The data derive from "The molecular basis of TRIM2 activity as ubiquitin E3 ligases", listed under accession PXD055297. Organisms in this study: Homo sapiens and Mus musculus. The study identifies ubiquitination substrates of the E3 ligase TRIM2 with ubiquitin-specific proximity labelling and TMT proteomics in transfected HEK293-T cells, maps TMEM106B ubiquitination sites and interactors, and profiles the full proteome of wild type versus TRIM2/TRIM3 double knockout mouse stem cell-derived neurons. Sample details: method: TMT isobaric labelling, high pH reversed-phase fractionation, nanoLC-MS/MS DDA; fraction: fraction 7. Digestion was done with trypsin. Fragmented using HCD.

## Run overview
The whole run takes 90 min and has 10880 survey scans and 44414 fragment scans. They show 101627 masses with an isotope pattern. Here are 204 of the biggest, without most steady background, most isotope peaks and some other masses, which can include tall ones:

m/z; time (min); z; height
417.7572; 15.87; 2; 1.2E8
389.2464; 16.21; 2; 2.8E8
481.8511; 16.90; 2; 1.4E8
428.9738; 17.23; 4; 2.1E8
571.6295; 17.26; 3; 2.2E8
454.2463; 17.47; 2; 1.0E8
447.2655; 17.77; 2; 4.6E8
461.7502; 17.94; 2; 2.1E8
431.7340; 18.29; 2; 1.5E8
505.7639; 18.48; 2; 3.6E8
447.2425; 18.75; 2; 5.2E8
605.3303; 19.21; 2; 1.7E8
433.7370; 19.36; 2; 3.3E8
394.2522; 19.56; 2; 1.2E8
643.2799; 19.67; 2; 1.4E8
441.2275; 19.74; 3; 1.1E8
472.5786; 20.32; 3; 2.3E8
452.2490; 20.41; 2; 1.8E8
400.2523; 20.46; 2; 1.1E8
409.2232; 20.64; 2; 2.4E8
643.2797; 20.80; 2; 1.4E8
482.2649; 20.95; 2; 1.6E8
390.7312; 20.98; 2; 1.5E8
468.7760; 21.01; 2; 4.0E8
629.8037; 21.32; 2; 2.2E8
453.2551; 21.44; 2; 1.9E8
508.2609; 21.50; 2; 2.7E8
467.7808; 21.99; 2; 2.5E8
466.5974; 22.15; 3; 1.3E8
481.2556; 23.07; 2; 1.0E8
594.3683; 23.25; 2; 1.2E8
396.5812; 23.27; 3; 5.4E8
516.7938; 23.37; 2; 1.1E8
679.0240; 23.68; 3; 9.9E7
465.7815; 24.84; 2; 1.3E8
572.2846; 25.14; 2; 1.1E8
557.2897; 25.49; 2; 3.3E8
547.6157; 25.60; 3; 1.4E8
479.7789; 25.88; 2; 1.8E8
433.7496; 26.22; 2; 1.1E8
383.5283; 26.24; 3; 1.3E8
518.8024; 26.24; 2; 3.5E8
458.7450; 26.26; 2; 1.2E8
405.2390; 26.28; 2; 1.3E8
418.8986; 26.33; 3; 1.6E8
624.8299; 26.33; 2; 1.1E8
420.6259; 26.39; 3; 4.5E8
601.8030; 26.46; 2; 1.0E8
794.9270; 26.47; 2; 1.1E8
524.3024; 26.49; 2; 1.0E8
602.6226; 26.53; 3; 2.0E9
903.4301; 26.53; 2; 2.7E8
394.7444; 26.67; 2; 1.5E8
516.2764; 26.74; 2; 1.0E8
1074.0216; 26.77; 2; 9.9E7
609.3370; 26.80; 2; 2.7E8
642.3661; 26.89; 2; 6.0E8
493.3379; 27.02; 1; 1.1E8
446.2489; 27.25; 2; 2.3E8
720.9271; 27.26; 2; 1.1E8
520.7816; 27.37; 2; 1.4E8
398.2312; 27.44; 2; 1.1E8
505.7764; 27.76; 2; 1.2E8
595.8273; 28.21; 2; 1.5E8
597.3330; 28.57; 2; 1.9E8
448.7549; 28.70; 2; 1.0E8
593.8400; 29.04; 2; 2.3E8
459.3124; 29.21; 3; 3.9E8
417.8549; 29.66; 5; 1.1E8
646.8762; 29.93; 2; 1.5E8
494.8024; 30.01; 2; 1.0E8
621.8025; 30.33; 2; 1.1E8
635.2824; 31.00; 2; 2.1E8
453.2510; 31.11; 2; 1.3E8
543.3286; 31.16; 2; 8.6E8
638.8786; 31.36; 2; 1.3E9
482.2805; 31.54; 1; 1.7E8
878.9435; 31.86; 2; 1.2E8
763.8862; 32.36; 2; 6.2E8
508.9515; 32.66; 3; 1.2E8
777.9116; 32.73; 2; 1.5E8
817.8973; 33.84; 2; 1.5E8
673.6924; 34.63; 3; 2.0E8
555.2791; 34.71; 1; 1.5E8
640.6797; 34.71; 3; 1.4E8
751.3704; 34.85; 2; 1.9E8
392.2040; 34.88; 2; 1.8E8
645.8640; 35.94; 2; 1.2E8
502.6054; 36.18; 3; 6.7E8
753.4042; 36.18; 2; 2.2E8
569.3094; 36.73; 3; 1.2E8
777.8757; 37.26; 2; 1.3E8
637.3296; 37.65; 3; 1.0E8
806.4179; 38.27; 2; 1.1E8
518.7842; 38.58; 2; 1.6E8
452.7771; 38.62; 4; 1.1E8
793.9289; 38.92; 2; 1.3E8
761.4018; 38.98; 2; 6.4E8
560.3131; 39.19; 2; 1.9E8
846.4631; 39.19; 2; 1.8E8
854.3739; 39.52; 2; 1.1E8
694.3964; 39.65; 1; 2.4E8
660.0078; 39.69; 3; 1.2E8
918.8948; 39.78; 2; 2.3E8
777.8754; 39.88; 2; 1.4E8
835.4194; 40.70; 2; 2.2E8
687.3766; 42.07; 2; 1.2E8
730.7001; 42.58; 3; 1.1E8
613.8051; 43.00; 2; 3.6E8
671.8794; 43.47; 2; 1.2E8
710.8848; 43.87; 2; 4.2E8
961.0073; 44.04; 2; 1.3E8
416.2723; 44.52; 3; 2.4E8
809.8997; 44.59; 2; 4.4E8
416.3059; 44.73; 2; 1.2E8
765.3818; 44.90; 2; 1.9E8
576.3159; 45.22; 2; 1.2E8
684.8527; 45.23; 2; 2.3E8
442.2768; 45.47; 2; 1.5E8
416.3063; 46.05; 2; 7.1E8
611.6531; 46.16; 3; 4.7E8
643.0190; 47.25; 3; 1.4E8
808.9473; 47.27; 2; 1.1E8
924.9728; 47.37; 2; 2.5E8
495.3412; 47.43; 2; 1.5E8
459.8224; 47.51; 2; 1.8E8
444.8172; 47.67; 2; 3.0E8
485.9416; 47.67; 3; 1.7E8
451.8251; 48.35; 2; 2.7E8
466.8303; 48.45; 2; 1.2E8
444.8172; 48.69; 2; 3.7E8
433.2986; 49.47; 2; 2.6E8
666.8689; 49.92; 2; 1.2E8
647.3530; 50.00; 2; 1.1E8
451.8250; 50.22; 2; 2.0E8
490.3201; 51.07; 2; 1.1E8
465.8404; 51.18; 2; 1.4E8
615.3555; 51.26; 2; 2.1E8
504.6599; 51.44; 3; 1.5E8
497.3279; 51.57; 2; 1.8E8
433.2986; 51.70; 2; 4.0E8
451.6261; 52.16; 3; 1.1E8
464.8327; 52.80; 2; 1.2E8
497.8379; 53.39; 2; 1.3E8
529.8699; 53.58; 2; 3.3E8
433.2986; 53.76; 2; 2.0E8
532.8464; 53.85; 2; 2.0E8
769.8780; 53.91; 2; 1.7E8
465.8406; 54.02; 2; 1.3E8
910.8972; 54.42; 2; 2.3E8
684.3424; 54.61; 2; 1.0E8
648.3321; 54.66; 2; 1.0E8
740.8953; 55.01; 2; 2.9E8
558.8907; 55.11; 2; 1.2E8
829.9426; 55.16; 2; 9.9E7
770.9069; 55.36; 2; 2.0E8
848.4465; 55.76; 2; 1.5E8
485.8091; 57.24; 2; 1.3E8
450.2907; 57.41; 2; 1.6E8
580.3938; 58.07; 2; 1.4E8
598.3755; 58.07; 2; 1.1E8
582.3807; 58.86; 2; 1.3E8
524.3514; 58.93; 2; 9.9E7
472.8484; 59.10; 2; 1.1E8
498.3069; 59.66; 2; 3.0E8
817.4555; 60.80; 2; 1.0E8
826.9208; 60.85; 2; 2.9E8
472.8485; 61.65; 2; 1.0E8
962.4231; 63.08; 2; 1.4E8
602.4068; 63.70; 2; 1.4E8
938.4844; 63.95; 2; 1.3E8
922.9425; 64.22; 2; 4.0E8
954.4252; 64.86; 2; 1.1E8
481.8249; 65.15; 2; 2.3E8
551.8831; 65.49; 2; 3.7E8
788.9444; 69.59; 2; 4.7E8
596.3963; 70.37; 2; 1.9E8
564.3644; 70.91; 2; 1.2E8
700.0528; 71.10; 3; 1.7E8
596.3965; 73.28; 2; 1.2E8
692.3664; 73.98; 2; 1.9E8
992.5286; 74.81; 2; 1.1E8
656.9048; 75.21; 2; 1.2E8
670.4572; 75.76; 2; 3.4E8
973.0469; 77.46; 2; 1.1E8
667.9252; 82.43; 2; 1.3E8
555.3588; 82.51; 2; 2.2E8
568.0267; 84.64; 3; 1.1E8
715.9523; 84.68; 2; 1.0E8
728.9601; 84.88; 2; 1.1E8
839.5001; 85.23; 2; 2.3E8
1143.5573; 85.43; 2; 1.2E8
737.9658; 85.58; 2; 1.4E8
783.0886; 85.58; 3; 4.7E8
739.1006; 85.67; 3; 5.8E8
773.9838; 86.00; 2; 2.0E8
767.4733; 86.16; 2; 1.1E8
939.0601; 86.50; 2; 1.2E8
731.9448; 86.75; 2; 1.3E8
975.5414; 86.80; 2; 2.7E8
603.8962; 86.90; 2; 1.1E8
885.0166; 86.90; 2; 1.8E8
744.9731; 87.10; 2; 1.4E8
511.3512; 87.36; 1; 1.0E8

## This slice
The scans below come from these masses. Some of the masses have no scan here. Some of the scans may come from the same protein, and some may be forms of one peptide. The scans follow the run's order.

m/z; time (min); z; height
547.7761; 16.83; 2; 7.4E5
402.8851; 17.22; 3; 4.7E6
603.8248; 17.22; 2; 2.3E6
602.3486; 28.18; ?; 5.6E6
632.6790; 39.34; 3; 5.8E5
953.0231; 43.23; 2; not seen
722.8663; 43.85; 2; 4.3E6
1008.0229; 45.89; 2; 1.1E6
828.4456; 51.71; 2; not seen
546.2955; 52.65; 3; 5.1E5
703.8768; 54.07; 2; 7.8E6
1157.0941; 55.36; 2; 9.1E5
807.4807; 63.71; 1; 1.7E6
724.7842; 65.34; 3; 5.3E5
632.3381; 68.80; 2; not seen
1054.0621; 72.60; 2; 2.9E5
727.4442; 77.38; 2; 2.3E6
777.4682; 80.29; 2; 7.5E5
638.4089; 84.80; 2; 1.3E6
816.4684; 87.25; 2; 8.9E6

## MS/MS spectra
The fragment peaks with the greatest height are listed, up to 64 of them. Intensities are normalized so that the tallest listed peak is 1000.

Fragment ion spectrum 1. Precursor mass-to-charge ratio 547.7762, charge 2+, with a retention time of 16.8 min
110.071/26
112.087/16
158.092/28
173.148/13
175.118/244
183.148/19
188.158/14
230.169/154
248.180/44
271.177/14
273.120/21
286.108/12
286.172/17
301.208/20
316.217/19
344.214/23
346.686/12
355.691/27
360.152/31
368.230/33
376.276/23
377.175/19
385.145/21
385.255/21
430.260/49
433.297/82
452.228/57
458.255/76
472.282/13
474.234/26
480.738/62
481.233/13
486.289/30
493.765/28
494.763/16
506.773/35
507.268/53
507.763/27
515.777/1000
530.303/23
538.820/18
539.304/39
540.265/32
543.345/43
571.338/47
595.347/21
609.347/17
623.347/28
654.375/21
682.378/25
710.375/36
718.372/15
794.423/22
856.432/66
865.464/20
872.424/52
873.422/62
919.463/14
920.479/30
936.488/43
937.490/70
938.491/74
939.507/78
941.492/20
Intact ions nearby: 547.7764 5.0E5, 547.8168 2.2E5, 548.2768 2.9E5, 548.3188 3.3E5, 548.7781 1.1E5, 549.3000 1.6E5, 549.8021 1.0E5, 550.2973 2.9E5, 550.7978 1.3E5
Marked peaks: 112.087 R-NH3 immonium, 158.092 y1-NH3, 175.118 y1, 230.169 intact tag, 273.120 y2-NH3, 316.217 a1, 344.214 b1, 360.152 y3-NH3, 377.175 y3, 430.260 a2, 458.255 b2, 515.777 p-CH4SO(2+), 543.345 a3, 571.338 b3, 654.375 b4-CH4SO, 718.372 b4, 856.432 b6-CH4SO
Shortlist:
1. [+229.1629]-NNLM[+15.9949]SDR, probability 40%
2. other, probability 60%
Protein: Protein ELYS (Ahctf1, Q8CJF7), if the peptide is right
Probably co-isolated: [+229.1629]-AGQHSPLR/2 at m/z 547.82, with 385.255 y3, 486.289 b3, 609.347 y5, 623.347 b4, 710.375 b5, 794.423 y7

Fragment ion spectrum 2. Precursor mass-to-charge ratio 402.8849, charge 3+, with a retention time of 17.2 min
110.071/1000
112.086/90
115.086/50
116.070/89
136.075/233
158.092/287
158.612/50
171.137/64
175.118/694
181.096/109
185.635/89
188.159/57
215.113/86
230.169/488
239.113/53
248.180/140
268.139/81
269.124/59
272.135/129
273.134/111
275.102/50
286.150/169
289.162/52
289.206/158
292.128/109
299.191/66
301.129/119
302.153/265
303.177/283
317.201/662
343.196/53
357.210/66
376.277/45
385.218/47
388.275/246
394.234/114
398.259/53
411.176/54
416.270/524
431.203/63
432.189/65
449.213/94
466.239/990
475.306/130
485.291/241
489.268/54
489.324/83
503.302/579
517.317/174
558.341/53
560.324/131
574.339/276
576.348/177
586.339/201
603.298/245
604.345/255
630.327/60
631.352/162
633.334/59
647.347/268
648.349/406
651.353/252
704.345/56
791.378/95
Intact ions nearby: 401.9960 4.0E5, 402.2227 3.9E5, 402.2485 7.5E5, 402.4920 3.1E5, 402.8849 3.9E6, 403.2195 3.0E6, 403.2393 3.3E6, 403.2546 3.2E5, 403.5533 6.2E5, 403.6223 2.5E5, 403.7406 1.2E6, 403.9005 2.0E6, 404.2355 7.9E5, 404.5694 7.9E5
Marked peaks: 110.071 H immonium, 112.086 R-NH3 immonium, 136.075 Y immonium, 158.092 y1-NH3, 175.118 y1, 230.169 intact tag, 239.113 internal TH, 273.134 internal HY-CO, 286.150 y2-NH3, 289.206 a1, 292.128 internal YQ, 301.129 internal HY, 302.153 y4(2+), 303.177 y2, 317.201 b1, 388.275 a2, 398.259 b2-H2O, 416.270 b2, 449.213 y3-NH3, 466.239 y3, 475.306 a3, 485.291 b3-H2O, 503.302 b3, 586.339 b4-H2O, 603.298 y4, 604.345 b4, 704.345 y5, 791.378 y6
Shortlist:
1. [+229.1629]-SVSTHYQR, probability 99%
Protein: Zinc finger protein 462 (Znf462, B1AWL2)

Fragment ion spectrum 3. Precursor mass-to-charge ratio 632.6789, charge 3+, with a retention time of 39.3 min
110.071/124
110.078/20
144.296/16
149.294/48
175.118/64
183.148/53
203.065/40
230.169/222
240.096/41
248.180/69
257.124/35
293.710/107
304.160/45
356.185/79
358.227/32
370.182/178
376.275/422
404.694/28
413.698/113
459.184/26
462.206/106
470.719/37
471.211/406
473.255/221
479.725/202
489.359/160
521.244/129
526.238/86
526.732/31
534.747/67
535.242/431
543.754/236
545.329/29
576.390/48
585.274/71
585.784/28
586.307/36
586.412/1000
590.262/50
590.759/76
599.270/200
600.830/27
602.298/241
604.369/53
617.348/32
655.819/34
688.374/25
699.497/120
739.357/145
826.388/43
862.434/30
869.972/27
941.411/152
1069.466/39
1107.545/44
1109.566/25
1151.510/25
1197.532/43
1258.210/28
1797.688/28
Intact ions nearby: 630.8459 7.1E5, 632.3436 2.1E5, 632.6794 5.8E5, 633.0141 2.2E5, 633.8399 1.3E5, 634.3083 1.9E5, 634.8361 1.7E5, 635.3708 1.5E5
Marked peaks: 110.071 H immonium, 203.065 internal SD, 230.169 intact tag, 257.124 internal QQ, 293.710 y3(2+), 358.227 b1, 370.182 b4(2+), 376.275 y1, 404.694 b5-H2O(2+), 413.698 b5(2+), 459.184 internal SDQQ, 462.206 b6-H2O(2+), 471.211 b6(2+), 473.255 b2, 489.359 y2, 526.238 b7-H2O(2+), 526.732 b7-NH3(2+), 535.242 b7(2+), 585.274 b3-NH3, 586.412 y3, 590.262 b8-H2O(2+), 590.759 b8-NH3(2+), 599.270 b8(2+), 602.298 b3, 699.497 y4, 739.357 b4, 826.388 b5, 941.411 b6, 1069.466 b7, 1197.532 b8
Shortlist:
1. [+229.1629]-QDEHSDQQLPLK[+229.1629], probability 99%
Protein: Protein ELYS (Ahctf1, Q8CJF7)

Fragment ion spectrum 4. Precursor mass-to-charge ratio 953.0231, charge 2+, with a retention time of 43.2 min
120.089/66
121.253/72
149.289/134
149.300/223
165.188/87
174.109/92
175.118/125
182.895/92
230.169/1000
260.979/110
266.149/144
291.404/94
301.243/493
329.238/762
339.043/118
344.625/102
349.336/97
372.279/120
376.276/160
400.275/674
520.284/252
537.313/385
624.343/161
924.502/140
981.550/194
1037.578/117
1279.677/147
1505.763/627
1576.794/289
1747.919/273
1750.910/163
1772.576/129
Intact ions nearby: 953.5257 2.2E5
Marked peaks: 175.118 y1, 230.169 intact tag, 266.149 internal PPA, 301.243 a1, 329.238 b1, 372.279 a2, 400.275 b2, 520.284 y5-NH3, 537.313 y5, 624.343 y6, 981.550 b7, 1037.578 y10, 1279.677 y12, 1505.763 y14, 1576.794 y15
Shortlist:
1. [+229.1629]-VAPENQLTAQSPPAPR, probability 99%
Protein: Protein ELYS (Ahctf1, Q8CJF7)

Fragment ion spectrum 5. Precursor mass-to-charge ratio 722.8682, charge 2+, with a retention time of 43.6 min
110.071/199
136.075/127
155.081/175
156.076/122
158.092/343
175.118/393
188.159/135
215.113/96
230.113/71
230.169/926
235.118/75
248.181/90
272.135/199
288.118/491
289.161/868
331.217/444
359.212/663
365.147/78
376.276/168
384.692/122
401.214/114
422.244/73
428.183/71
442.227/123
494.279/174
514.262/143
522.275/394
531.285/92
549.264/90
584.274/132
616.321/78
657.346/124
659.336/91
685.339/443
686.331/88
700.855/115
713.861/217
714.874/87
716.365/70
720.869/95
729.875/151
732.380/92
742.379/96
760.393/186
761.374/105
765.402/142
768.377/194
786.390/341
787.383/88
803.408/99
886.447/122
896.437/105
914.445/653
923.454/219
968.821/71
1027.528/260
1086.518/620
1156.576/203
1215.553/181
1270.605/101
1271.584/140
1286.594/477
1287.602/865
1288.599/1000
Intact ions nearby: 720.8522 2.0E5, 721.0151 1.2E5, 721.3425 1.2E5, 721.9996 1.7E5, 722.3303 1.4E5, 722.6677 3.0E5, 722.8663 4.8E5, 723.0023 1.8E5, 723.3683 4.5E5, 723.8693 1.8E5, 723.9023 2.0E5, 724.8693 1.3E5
Marked peaks: 136.075 Y immonium, 158.092 y1-NH3, 175.118 y1, 215.113 y2-NH3, 230.113 internal TQ, 230.169 intact tag, 272.135 y3-NH3, 289.161 y3, 331.217 a1, 359.212 b1, 428.183 internal YYT, 494.279 a2, 514.262 y5-NH3, 522.275 b2, 531.285 y5, 657.346 a3, 685.339 b3, 713.861 p-H2O(2+), 742.379 y7-H2O, 760.393 y7, 768.377 b4-H2O, 786.390 b4, 886.447 a5, 896.437 b5-H2O, 914.445 b5, 923.454 y8, 1027.528 b6, 1086.518 y9, 1156.576 b7, 1270.605 b9
Shortlist:
1. [+229.1629]-EYYTQLEGGR, probability 99%
Protein: Protein ELYS (Ahctf1, Q8CJF7)

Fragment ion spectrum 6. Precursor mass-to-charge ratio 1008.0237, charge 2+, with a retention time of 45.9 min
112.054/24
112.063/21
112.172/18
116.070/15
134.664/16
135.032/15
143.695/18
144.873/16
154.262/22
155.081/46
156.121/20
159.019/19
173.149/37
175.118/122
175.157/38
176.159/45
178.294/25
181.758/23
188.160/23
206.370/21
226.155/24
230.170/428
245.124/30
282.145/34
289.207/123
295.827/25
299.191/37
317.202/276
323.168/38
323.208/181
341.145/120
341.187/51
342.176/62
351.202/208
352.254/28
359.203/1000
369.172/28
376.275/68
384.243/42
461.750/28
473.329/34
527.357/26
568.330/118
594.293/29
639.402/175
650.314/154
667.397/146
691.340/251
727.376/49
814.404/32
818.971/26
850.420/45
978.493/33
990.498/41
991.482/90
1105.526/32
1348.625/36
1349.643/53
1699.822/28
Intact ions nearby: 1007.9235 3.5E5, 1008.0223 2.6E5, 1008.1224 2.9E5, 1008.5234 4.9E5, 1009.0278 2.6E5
Marked peaks: 155.081 internal PG, 175.118 y1, 230.170 intact tag, 245.124 y2-NH3, 282.145 internal PPS, 289.207 a1, 317.202 b1, 341.145 internal PGAD, 342.176 y3-NH3, 351.202 internal PPGV, 359.203 y3, 568.330 b4, 639.402 a5, 667.397 b5, 727.376 y7, 814.404 y8, 990.498 y10-H2O, 991.482 y10-NH3, 1105.526 y11-H2O
Shortlist:
1. [+229.1629]-SPPGVPGADPPSPGVDPSR, probability 90%
Protein: Hexosyltransferase (mKIAA1402, Q80TE1)

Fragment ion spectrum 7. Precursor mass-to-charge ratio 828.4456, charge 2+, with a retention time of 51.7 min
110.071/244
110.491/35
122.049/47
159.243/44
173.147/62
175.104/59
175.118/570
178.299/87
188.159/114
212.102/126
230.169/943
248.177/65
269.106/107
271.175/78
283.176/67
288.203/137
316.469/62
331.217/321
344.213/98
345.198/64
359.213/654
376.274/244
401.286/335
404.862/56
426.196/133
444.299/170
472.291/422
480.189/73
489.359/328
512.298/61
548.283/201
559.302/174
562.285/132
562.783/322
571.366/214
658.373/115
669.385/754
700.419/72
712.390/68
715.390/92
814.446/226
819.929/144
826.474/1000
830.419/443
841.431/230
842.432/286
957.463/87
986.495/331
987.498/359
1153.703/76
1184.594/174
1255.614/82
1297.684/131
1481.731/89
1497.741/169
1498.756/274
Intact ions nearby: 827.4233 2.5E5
Marked peaks: 175.118 y1, 230.169 intact tag, 271.175 y2-NH3, 288.203 y2, 344.213 b1, 401.286 y3, 426.196 internal DPNV, 559.302 b3, 658.373 b4, 712.390 y6-NH3, 715.390 b5, 819.929 p-NH3(2+), 826.474 y7, 830.419 b6, 1255.614 b10
Shortlist:
1. [+229.1629]-NQSVGDPNVDLIR, probability 95%
Protein: Lysosome membrane protein 2 (Scarb2, O35114)

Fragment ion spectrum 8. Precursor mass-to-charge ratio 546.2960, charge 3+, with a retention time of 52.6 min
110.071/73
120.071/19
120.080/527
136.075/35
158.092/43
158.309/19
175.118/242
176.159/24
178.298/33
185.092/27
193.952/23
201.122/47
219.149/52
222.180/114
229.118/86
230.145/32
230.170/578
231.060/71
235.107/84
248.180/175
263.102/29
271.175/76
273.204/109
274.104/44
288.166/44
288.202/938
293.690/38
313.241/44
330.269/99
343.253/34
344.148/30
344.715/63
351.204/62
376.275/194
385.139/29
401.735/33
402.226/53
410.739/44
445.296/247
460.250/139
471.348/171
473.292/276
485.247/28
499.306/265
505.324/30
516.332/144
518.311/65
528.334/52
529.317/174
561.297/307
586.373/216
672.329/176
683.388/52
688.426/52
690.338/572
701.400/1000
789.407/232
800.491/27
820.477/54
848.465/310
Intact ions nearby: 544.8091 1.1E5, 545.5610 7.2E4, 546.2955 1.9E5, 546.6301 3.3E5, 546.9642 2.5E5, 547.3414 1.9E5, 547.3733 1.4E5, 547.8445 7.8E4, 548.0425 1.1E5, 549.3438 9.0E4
Marked peaks: 120.080 F immonium, 158.092 y1-NH3, 175.118 y1, 201.122 internal LD-CO, 229.118 internal LD, 230.170 intact tag, 231.060 internal DD, 235.107 internal DF-CO, 263.102 internal DF, 271.175 y2-NH3, 274.104 internal TGD, 288.202 y2, 293.690 b3(2+), 330.269 a1, 351.204 b4(2+), 460.250 y4, 471.348 b2, 561.297 y5, 586.373 b3, 672.329 y6-H2O, 683.388 b4-H2O, 690.338 y6, 701.400 b4, 789.407 y7, 820.477 a5, 848.465 b5
Shortlist:
1. K[+229.1629]LDDFVETGDIR, probability 98%
Protein: Lysosome membrane protein 2 (Scarb2, O35114)

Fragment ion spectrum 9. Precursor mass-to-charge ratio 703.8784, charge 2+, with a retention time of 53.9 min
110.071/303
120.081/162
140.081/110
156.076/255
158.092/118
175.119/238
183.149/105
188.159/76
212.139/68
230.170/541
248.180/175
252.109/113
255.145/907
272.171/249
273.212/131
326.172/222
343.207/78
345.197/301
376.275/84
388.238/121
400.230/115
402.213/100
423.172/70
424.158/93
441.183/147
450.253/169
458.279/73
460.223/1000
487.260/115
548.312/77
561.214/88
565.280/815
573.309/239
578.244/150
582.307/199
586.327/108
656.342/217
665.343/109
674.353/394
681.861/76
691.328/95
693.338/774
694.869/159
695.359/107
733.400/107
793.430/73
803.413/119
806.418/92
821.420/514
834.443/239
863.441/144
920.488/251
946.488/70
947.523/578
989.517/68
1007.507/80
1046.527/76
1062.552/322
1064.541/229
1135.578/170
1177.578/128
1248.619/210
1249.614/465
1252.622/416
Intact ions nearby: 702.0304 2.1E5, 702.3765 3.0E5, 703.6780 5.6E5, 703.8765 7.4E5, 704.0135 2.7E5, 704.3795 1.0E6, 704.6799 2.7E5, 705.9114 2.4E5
Marked peaks: 120.081 F immonium, 158.092 y1-NH3, 175.119 y1, 230.170 intact tag, 255.145 y2-NH3, 272.171 y2, 343.207 y3, 345.197 b1, 400.230 y4, 460.223 b2, 487.260 y5, 573.309 b3, 586.327 y6, 656.342 b4-H2O, 674.353 b4, 694.869 p-H2O(2+), 695.359 p-NH3(2+), 733.400 y7, 793.430 a5, 803.413 b5-H2O, 821.420 b5, 834.443 y8, 920.488 b6, 947.523 y9, 989.517 b7-H2O, 1046.527 b8-H2O, 1062.552 y10, 1064.541 b8, 1135.578 b9
Shortlist:
1. [+229.1629]-DDITFVSGAPR, probability 99%
Protein: Integrin alpha-6 (Itga6, Q61739)

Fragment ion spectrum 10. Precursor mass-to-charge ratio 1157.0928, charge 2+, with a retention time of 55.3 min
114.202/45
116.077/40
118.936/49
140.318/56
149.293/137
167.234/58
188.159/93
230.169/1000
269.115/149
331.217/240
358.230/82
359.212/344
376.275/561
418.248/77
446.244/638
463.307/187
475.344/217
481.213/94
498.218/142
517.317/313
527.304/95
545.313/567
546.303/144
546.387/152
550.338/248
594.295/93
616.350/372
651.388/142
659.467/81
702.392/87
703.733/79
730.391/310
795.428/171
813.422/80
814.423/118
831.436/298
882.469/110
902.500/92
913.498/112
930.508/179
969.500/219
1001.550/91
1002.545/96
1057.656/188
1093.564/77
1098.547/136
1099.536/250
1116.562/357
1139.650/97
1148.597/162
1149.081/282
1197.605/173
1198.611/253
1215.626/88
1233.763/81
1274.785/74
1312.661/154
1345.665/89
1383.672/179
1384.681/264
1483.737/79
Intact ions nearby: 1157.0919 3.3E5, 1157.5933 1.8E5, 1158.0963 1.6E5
Marked peaks: 230.169 intact tag, 331.217 a1, 359.212 b1, 376.275 y1, 418.248 a2, 446.244 b2, 463.307 y2, 517.317 a3, 527.304 b3-H2O, 545.313 b3, 550.338 y3, 616.350 b4, 651.388 y4, 702.392 a5, 730.391 b5, 795.428 y6, 813.422 b6-H2O, 814.423 b6-NH3, 831.436 b6, 882.469 y7, 930.508 b7, 969.500 y8, 1001.550 b8, 1002.545 b8 M+1, 1098.547 y9, 1099.536 b9-NH3, 1116.562 b9, 1197.605 y10, 1198.611 b10-NH3, 1215.626 b10, 1383.672 y12, 1384.681 y12 M+1
Shortlist:
1. [+229.1629]-ESVANTVADVESSGSTSSK[+229.1629], probability 99%
Protein: Protein ELYS (Ahctf1, Q8CJF7)

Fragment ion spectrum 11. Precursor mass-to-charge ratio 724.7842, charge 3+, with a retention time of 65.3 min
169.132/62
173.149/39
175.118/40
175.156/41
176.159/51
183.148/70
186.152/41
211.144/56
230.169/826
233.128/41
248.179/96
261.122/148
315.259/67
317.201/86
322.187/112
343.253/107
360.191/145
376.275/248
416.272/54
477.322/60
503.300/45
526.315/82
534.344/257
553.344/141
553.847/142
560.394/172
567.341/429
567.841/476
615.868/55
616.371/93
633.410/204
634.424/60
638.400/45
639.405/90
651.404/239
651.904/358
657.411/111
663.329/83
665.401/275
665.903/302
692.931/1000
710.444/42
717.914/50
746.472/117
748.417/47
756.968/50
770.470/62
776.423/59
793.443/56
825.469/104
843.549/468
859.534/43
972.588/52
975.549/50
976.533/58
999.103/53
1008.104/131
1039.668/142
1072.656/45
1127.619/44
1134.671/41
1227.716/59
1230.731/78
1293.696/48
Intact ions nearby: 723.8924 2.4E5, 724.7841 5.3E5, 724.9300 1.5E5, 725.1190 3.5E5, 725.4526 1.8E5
Marked peaks: 230.169 intact tag, 317.201 b1, 376.275 y1, 416.272 b2, 477.322 y2, 503.300 b3, 534.344 y3, 567.341 b6(2+), 567.841 b6(2+) M+1, 615.868 b7(2+), 633.410 y4, 663.329 b4, 665.401 b8(2+), 665.903 b8(2+) M+1, 748.417 a5, 770.470 b10(2+), 776.423 b5, 843.549 y6, 1039.668 y8, 1230.731 b7
Shortlist:
1. [+229.1629]-SVSC[+57.0215]LK[+229.1629]PVPIVGTK[+229.1629], probability 99%
Protein: Saccharopine dehydrogenase-like oxidoreductase (Sccpdh, Q8R127)

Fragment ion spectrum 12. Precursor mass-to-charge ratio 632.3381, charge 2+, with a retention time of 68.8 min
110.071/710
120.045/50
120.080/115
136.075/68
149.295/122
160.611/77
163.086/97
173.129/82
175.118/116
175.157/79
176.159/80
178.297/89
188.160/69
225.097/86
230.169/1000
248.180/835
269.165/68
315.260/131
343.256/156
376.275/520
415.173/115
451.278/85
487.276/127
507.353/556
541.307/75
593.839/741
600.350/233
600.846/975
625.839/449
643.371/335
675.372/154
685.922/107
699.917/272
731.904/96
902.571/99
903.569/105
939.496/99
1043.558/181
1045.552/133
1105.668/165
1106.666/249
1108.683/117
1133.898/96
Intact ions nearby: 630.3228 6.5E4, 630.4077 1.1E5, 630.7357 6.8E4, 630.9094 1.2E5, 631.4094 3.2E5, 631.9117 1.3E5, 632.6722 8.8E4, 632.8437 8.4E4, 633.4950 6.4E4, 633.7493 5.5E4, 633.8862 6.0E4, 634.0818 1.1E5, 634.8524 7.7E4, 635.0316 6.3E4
Marked peaks: no assignments
Shortlist: not identified

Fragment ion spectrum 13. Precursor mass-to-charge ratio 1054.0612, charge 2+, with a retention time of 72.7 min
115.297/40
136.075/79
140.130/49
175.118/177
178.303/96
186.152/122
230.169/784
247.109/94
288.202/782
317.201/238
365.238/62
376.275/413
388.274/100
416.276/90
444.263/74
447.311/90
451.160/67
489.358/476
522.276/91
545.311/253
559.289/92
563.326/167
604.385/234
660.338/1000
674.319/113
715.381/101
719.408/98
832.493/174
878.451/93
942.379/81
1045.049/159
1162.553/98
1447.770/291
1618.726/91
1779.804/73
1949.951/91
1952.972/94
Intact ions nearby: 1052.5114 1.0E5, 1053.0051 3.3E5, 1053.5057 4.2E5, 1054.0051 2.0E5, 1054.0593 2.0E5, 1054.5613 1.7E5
Marked peaks: 230.169 intact tag, 317.201 b1, 376.275 y1, 388.274 a2, 489.358 y2, 545.311 b3, 604.385 y3, 660.338 b4, 715.381 y11-H2O(2+), 719.408 y4, 832.493 y5, 1045.049 p-H2O(2+), 1447.770 y11
Shortlist:
1. [+229.1629]-SVEN[+0.9840]GQSTEILDDLK[+229.1629], probability 90%
Protein: Protein ELYS (Ahctf1, Q8CJF7)

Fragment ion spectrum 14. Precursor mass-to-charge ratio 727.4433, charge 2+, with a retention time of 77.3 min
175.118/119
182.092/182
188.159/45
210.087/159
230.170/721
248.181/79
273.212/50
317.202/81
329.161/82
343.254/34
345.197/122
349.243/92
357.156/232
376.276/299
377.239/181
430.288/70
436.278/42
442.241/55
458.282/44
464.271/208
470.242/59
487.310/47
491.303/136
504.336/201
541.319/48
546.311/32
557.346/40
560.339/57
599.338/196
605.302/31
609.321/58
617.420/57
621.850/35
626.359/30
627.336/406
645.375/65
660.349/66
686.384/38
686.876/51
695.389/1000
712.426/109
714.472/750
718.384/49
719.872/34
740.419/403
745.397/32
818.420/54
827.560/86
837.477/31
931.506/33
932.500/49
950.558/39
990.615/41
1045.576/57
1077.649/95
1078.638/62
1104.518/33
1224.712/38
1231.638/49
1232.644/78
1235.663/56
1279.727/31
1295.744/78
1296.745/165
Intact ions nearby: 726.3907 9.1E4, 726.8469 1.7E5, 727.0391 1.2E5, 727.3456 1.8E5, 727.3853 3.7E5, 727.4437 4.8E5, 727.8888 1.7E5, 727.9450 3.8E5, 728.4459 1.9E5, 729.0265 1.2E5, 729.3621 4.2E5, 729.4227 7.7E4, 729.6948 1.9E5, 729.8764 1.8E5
Marked peaks: 230.170 intact tag, 349.243 a1, 376.276 y1, 377.239 b1, 436.278 a2, 464.271 b2, 487.310 y2-NH3, 504.336 y2, 599.338 a3, 609.321 b3-H2O, 617.420 y3, 627.336 b3, 712.426 a4, 714.472 y4, 740.419 b4, 827.560 y5, 837.477 b5, 950.558 b6, 990.615 y6, 1077.649 y7
Shortlist:
1. [+229.1629]-FSYLPIQK[+229.1629], probability 99%
Protein: Integrin alpha-6 (Itga6, Q61739)

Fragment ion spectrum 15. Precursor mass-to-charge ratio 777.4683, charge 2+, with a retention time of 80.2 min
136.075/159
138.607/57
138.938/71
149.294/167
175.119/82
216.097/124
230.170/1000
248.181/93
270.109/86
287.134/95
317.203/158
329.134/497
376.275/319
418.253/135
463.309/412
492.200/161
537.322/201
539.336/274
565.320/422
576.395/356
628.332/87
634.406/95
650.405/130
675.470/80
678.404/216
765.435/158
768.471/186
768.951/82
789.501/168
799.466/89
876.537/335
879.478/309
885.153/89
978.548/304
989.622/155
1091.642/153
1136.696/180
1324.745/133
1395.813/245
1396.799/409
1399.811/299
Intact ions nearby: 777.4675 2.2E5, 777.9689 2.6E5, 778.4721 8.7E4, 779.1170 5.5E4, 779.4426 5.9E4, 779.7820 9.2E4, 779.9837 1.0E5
Marked peaks: 230.170 intact tag, 317.203 b1, 376.275 y1, 418.253 b2, 463.309 y2, 537.322 a3, 565.320 b3, 576.395 y3, 650.405 a4, 678.404 b4, 765.435 b5, 768.471 p-H2O(2+), 768.951 p-NH3(2+), 789.501 y5, 876.537 y6, 879.478 b6, 978.548 b7, 989.622 y7, 1091.642 b8, 1136.696 y8
Shortlist:
1. [+229.1629]-STFISNVLSK[+229.1629], probability 99%
Protein: Protein ELYS (Ahctf1, Q8CJF7)

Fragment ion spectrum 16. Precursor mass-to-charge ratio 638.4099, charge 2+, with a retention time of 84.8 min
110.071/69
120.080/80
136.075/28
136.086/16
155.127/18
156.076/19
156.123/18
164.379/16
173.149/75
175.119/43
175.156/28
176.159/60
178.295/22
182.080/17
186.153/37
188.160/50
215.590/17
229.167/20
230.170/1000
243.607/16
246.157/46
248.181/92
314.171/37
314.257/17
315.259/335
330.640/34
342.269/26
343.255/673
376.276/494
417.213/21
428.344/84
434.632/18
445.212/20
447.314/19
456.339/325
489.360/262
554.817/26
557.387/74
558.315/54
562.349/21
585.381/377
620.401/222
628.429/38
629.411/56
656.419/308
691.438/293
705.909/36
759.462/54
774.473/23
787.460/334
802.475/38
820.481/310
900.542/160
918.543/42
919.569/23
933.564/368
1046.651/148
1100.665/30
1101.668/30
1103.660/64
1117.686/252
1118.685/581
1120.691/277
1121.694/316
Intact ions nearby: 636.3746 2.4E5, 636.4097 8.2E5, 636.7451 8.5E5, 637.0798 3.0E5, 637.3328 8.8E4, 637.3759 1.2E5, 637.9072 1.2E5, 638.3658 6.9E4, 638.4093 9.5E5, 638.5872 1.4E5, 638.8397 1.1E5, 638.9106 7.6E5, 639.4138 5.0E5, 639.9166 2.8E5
Marked peaks: 230.170 intact tag, 314.171 internal IEA, 315.259 a1, 343.255 b1, 376.276 y1, 428.344 a2, 445.212 internal IEAM, 456.339 b2, 489.360 y2, 557.387 a3, 585.381 b3, 620.401 y3, 656.419 b4, 691.438 y4, 759.462 a5, 787.460 b5, 802.475 y5-H2O, 820.481 y5, 900.542 b6, 933.564 y6
Shortlist:
1. [+229.1629]-IIEAMLK[+229.1629], probability 50%
2. [+229.1629]-LIEAMLK[+229.1629], probability 50%
The sequence fits with Ile and with Leu.
Protein: Lysosome membrane protein 2 (Scarb2, O35114)

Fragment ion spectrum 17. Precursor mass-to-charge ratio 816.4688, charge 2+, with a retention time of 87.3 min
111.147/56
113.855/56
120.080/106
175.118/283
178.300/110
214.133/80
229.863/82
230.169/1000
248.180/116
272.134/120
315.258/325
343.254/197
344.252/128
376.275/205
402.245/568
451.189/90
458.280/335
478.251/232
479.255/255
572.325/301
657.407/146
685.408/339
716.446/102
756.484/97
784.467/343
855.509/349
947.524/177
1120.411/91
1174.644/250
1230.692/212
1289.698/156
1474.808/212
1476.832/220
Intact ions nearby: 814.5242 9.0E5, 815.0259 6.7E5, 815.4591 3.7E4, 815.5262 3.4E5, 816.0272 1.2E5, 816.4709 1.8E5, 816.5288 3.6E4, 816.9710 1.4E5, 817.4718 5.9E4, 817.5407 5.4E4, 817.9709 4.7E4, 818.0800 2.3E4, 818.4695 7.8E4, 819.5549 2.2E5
Marked peaks: 120.080 F immonium, 175.118 y1, 230.169 intact tag, 272.134 y2-NH3, 315.258 a1, 343.254 b1, 402.245 y3, 458.280 b2, 572.325 b3, 657.407 a4, 685.408 b4, 756.484 a5, 784.467 b5, 855.509 b6, 947.524 y8, 1174.644 y10, 1230.692 b9, 1289.698 y11
Shortlist:
1. [+229.1629]-LDNLVAIFDINR, probability 99%
Protein: Transketolase (Tkt, P40142)

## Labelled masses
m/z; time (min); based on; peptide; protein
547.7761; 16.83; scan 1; [+229.1629]-NNLM[+15.9949]SDR (only a guess); Ahctf1, if the peptide is right
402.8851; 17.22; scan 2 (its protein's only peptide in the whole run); [+229.1629]-SVSTHYQR; Znf462 (rests on one peptide)
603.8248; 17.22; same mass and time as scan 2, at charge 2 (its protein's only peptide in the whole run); [+229.1629]-SVSTHYQR; Znf462 (rests on one peptide)
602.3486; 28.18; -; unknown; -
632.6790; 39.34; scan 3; [+229.1629]-QDEHSDQQLPLK[+229.1629]; Ahctf1
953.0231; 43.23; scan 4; [+229.1629]-VAPENQLTAQSPPAPR; Ahctf1
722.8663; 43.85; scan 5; [+229.1629]-EYYTQLEGGR; Ahctf1
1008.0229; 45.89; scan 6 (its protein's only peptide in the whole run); [+229.1629]-SPPGVPGADPPSPGVDPSR; Hexosyltransferase (Q80TE1) (rests on one peptide)
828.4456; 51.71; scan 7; [+229.1629]-NQSVGDPNVDLIR; Scarb2
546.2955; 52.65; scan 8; K[+229.1629]LDDFVETGDIR; Scarb2
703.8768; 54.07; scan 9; [+229.1629]-DDITFVSGAPR; Itga6
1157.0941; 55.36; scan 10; [+229.1629]-ESVANTVADVESSGSTSSK[+229.1629]; Ahctf1
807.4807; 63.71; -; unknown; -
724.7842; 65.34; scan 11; [+229.1629]-SVSC[+57.0215]LK[+229.1629]PVPIVGTK[+229.1629]; Sccpdh
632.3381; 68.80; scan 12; unknown; -
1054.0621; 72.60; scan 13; [+229.1629]-SVEN[+0.9840]GQSTEILDDLK[+229.1629]; Ahctf1
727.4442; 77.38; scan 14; [+229.1629]-FSYLPIQK[+229.1629]; Itga6
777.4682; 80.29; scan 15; [+229.1629]-STFISNVLSK[+229.1629]; Ahctf1
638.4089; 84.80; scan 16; [+229.1629]-IIEAMLK[+229.1629] (I or L uncertain); Scarb2
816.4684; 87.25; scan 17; [+229.1629]-LDNLVAIFDINR; Tkt

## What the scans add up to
- Scans 3, 4, 5, 10, 13 and 15: 6 peptides of Protein ELYS (Ahctf1, Q8CJF7). These scans cover residues 255-264, 1052-1061, 1452-1470, 1782-1797, 1864-1878 and 1907-1918 of its 2243 residues. Scan 1 may belong here too.
- Scans 7, 8 and 16: 3 peptides of Lysosome membrane protein 2 (Scarb2, O35114). These scans cover residues 122-134, 155-161 and 391-402 of its 478 residues.
- Scans 9 and 14: 2 peptides of Integrin alpha-6 (Itga6, Q61739). These scans cover residues 272-282 and 652-659 of its 1091 residues.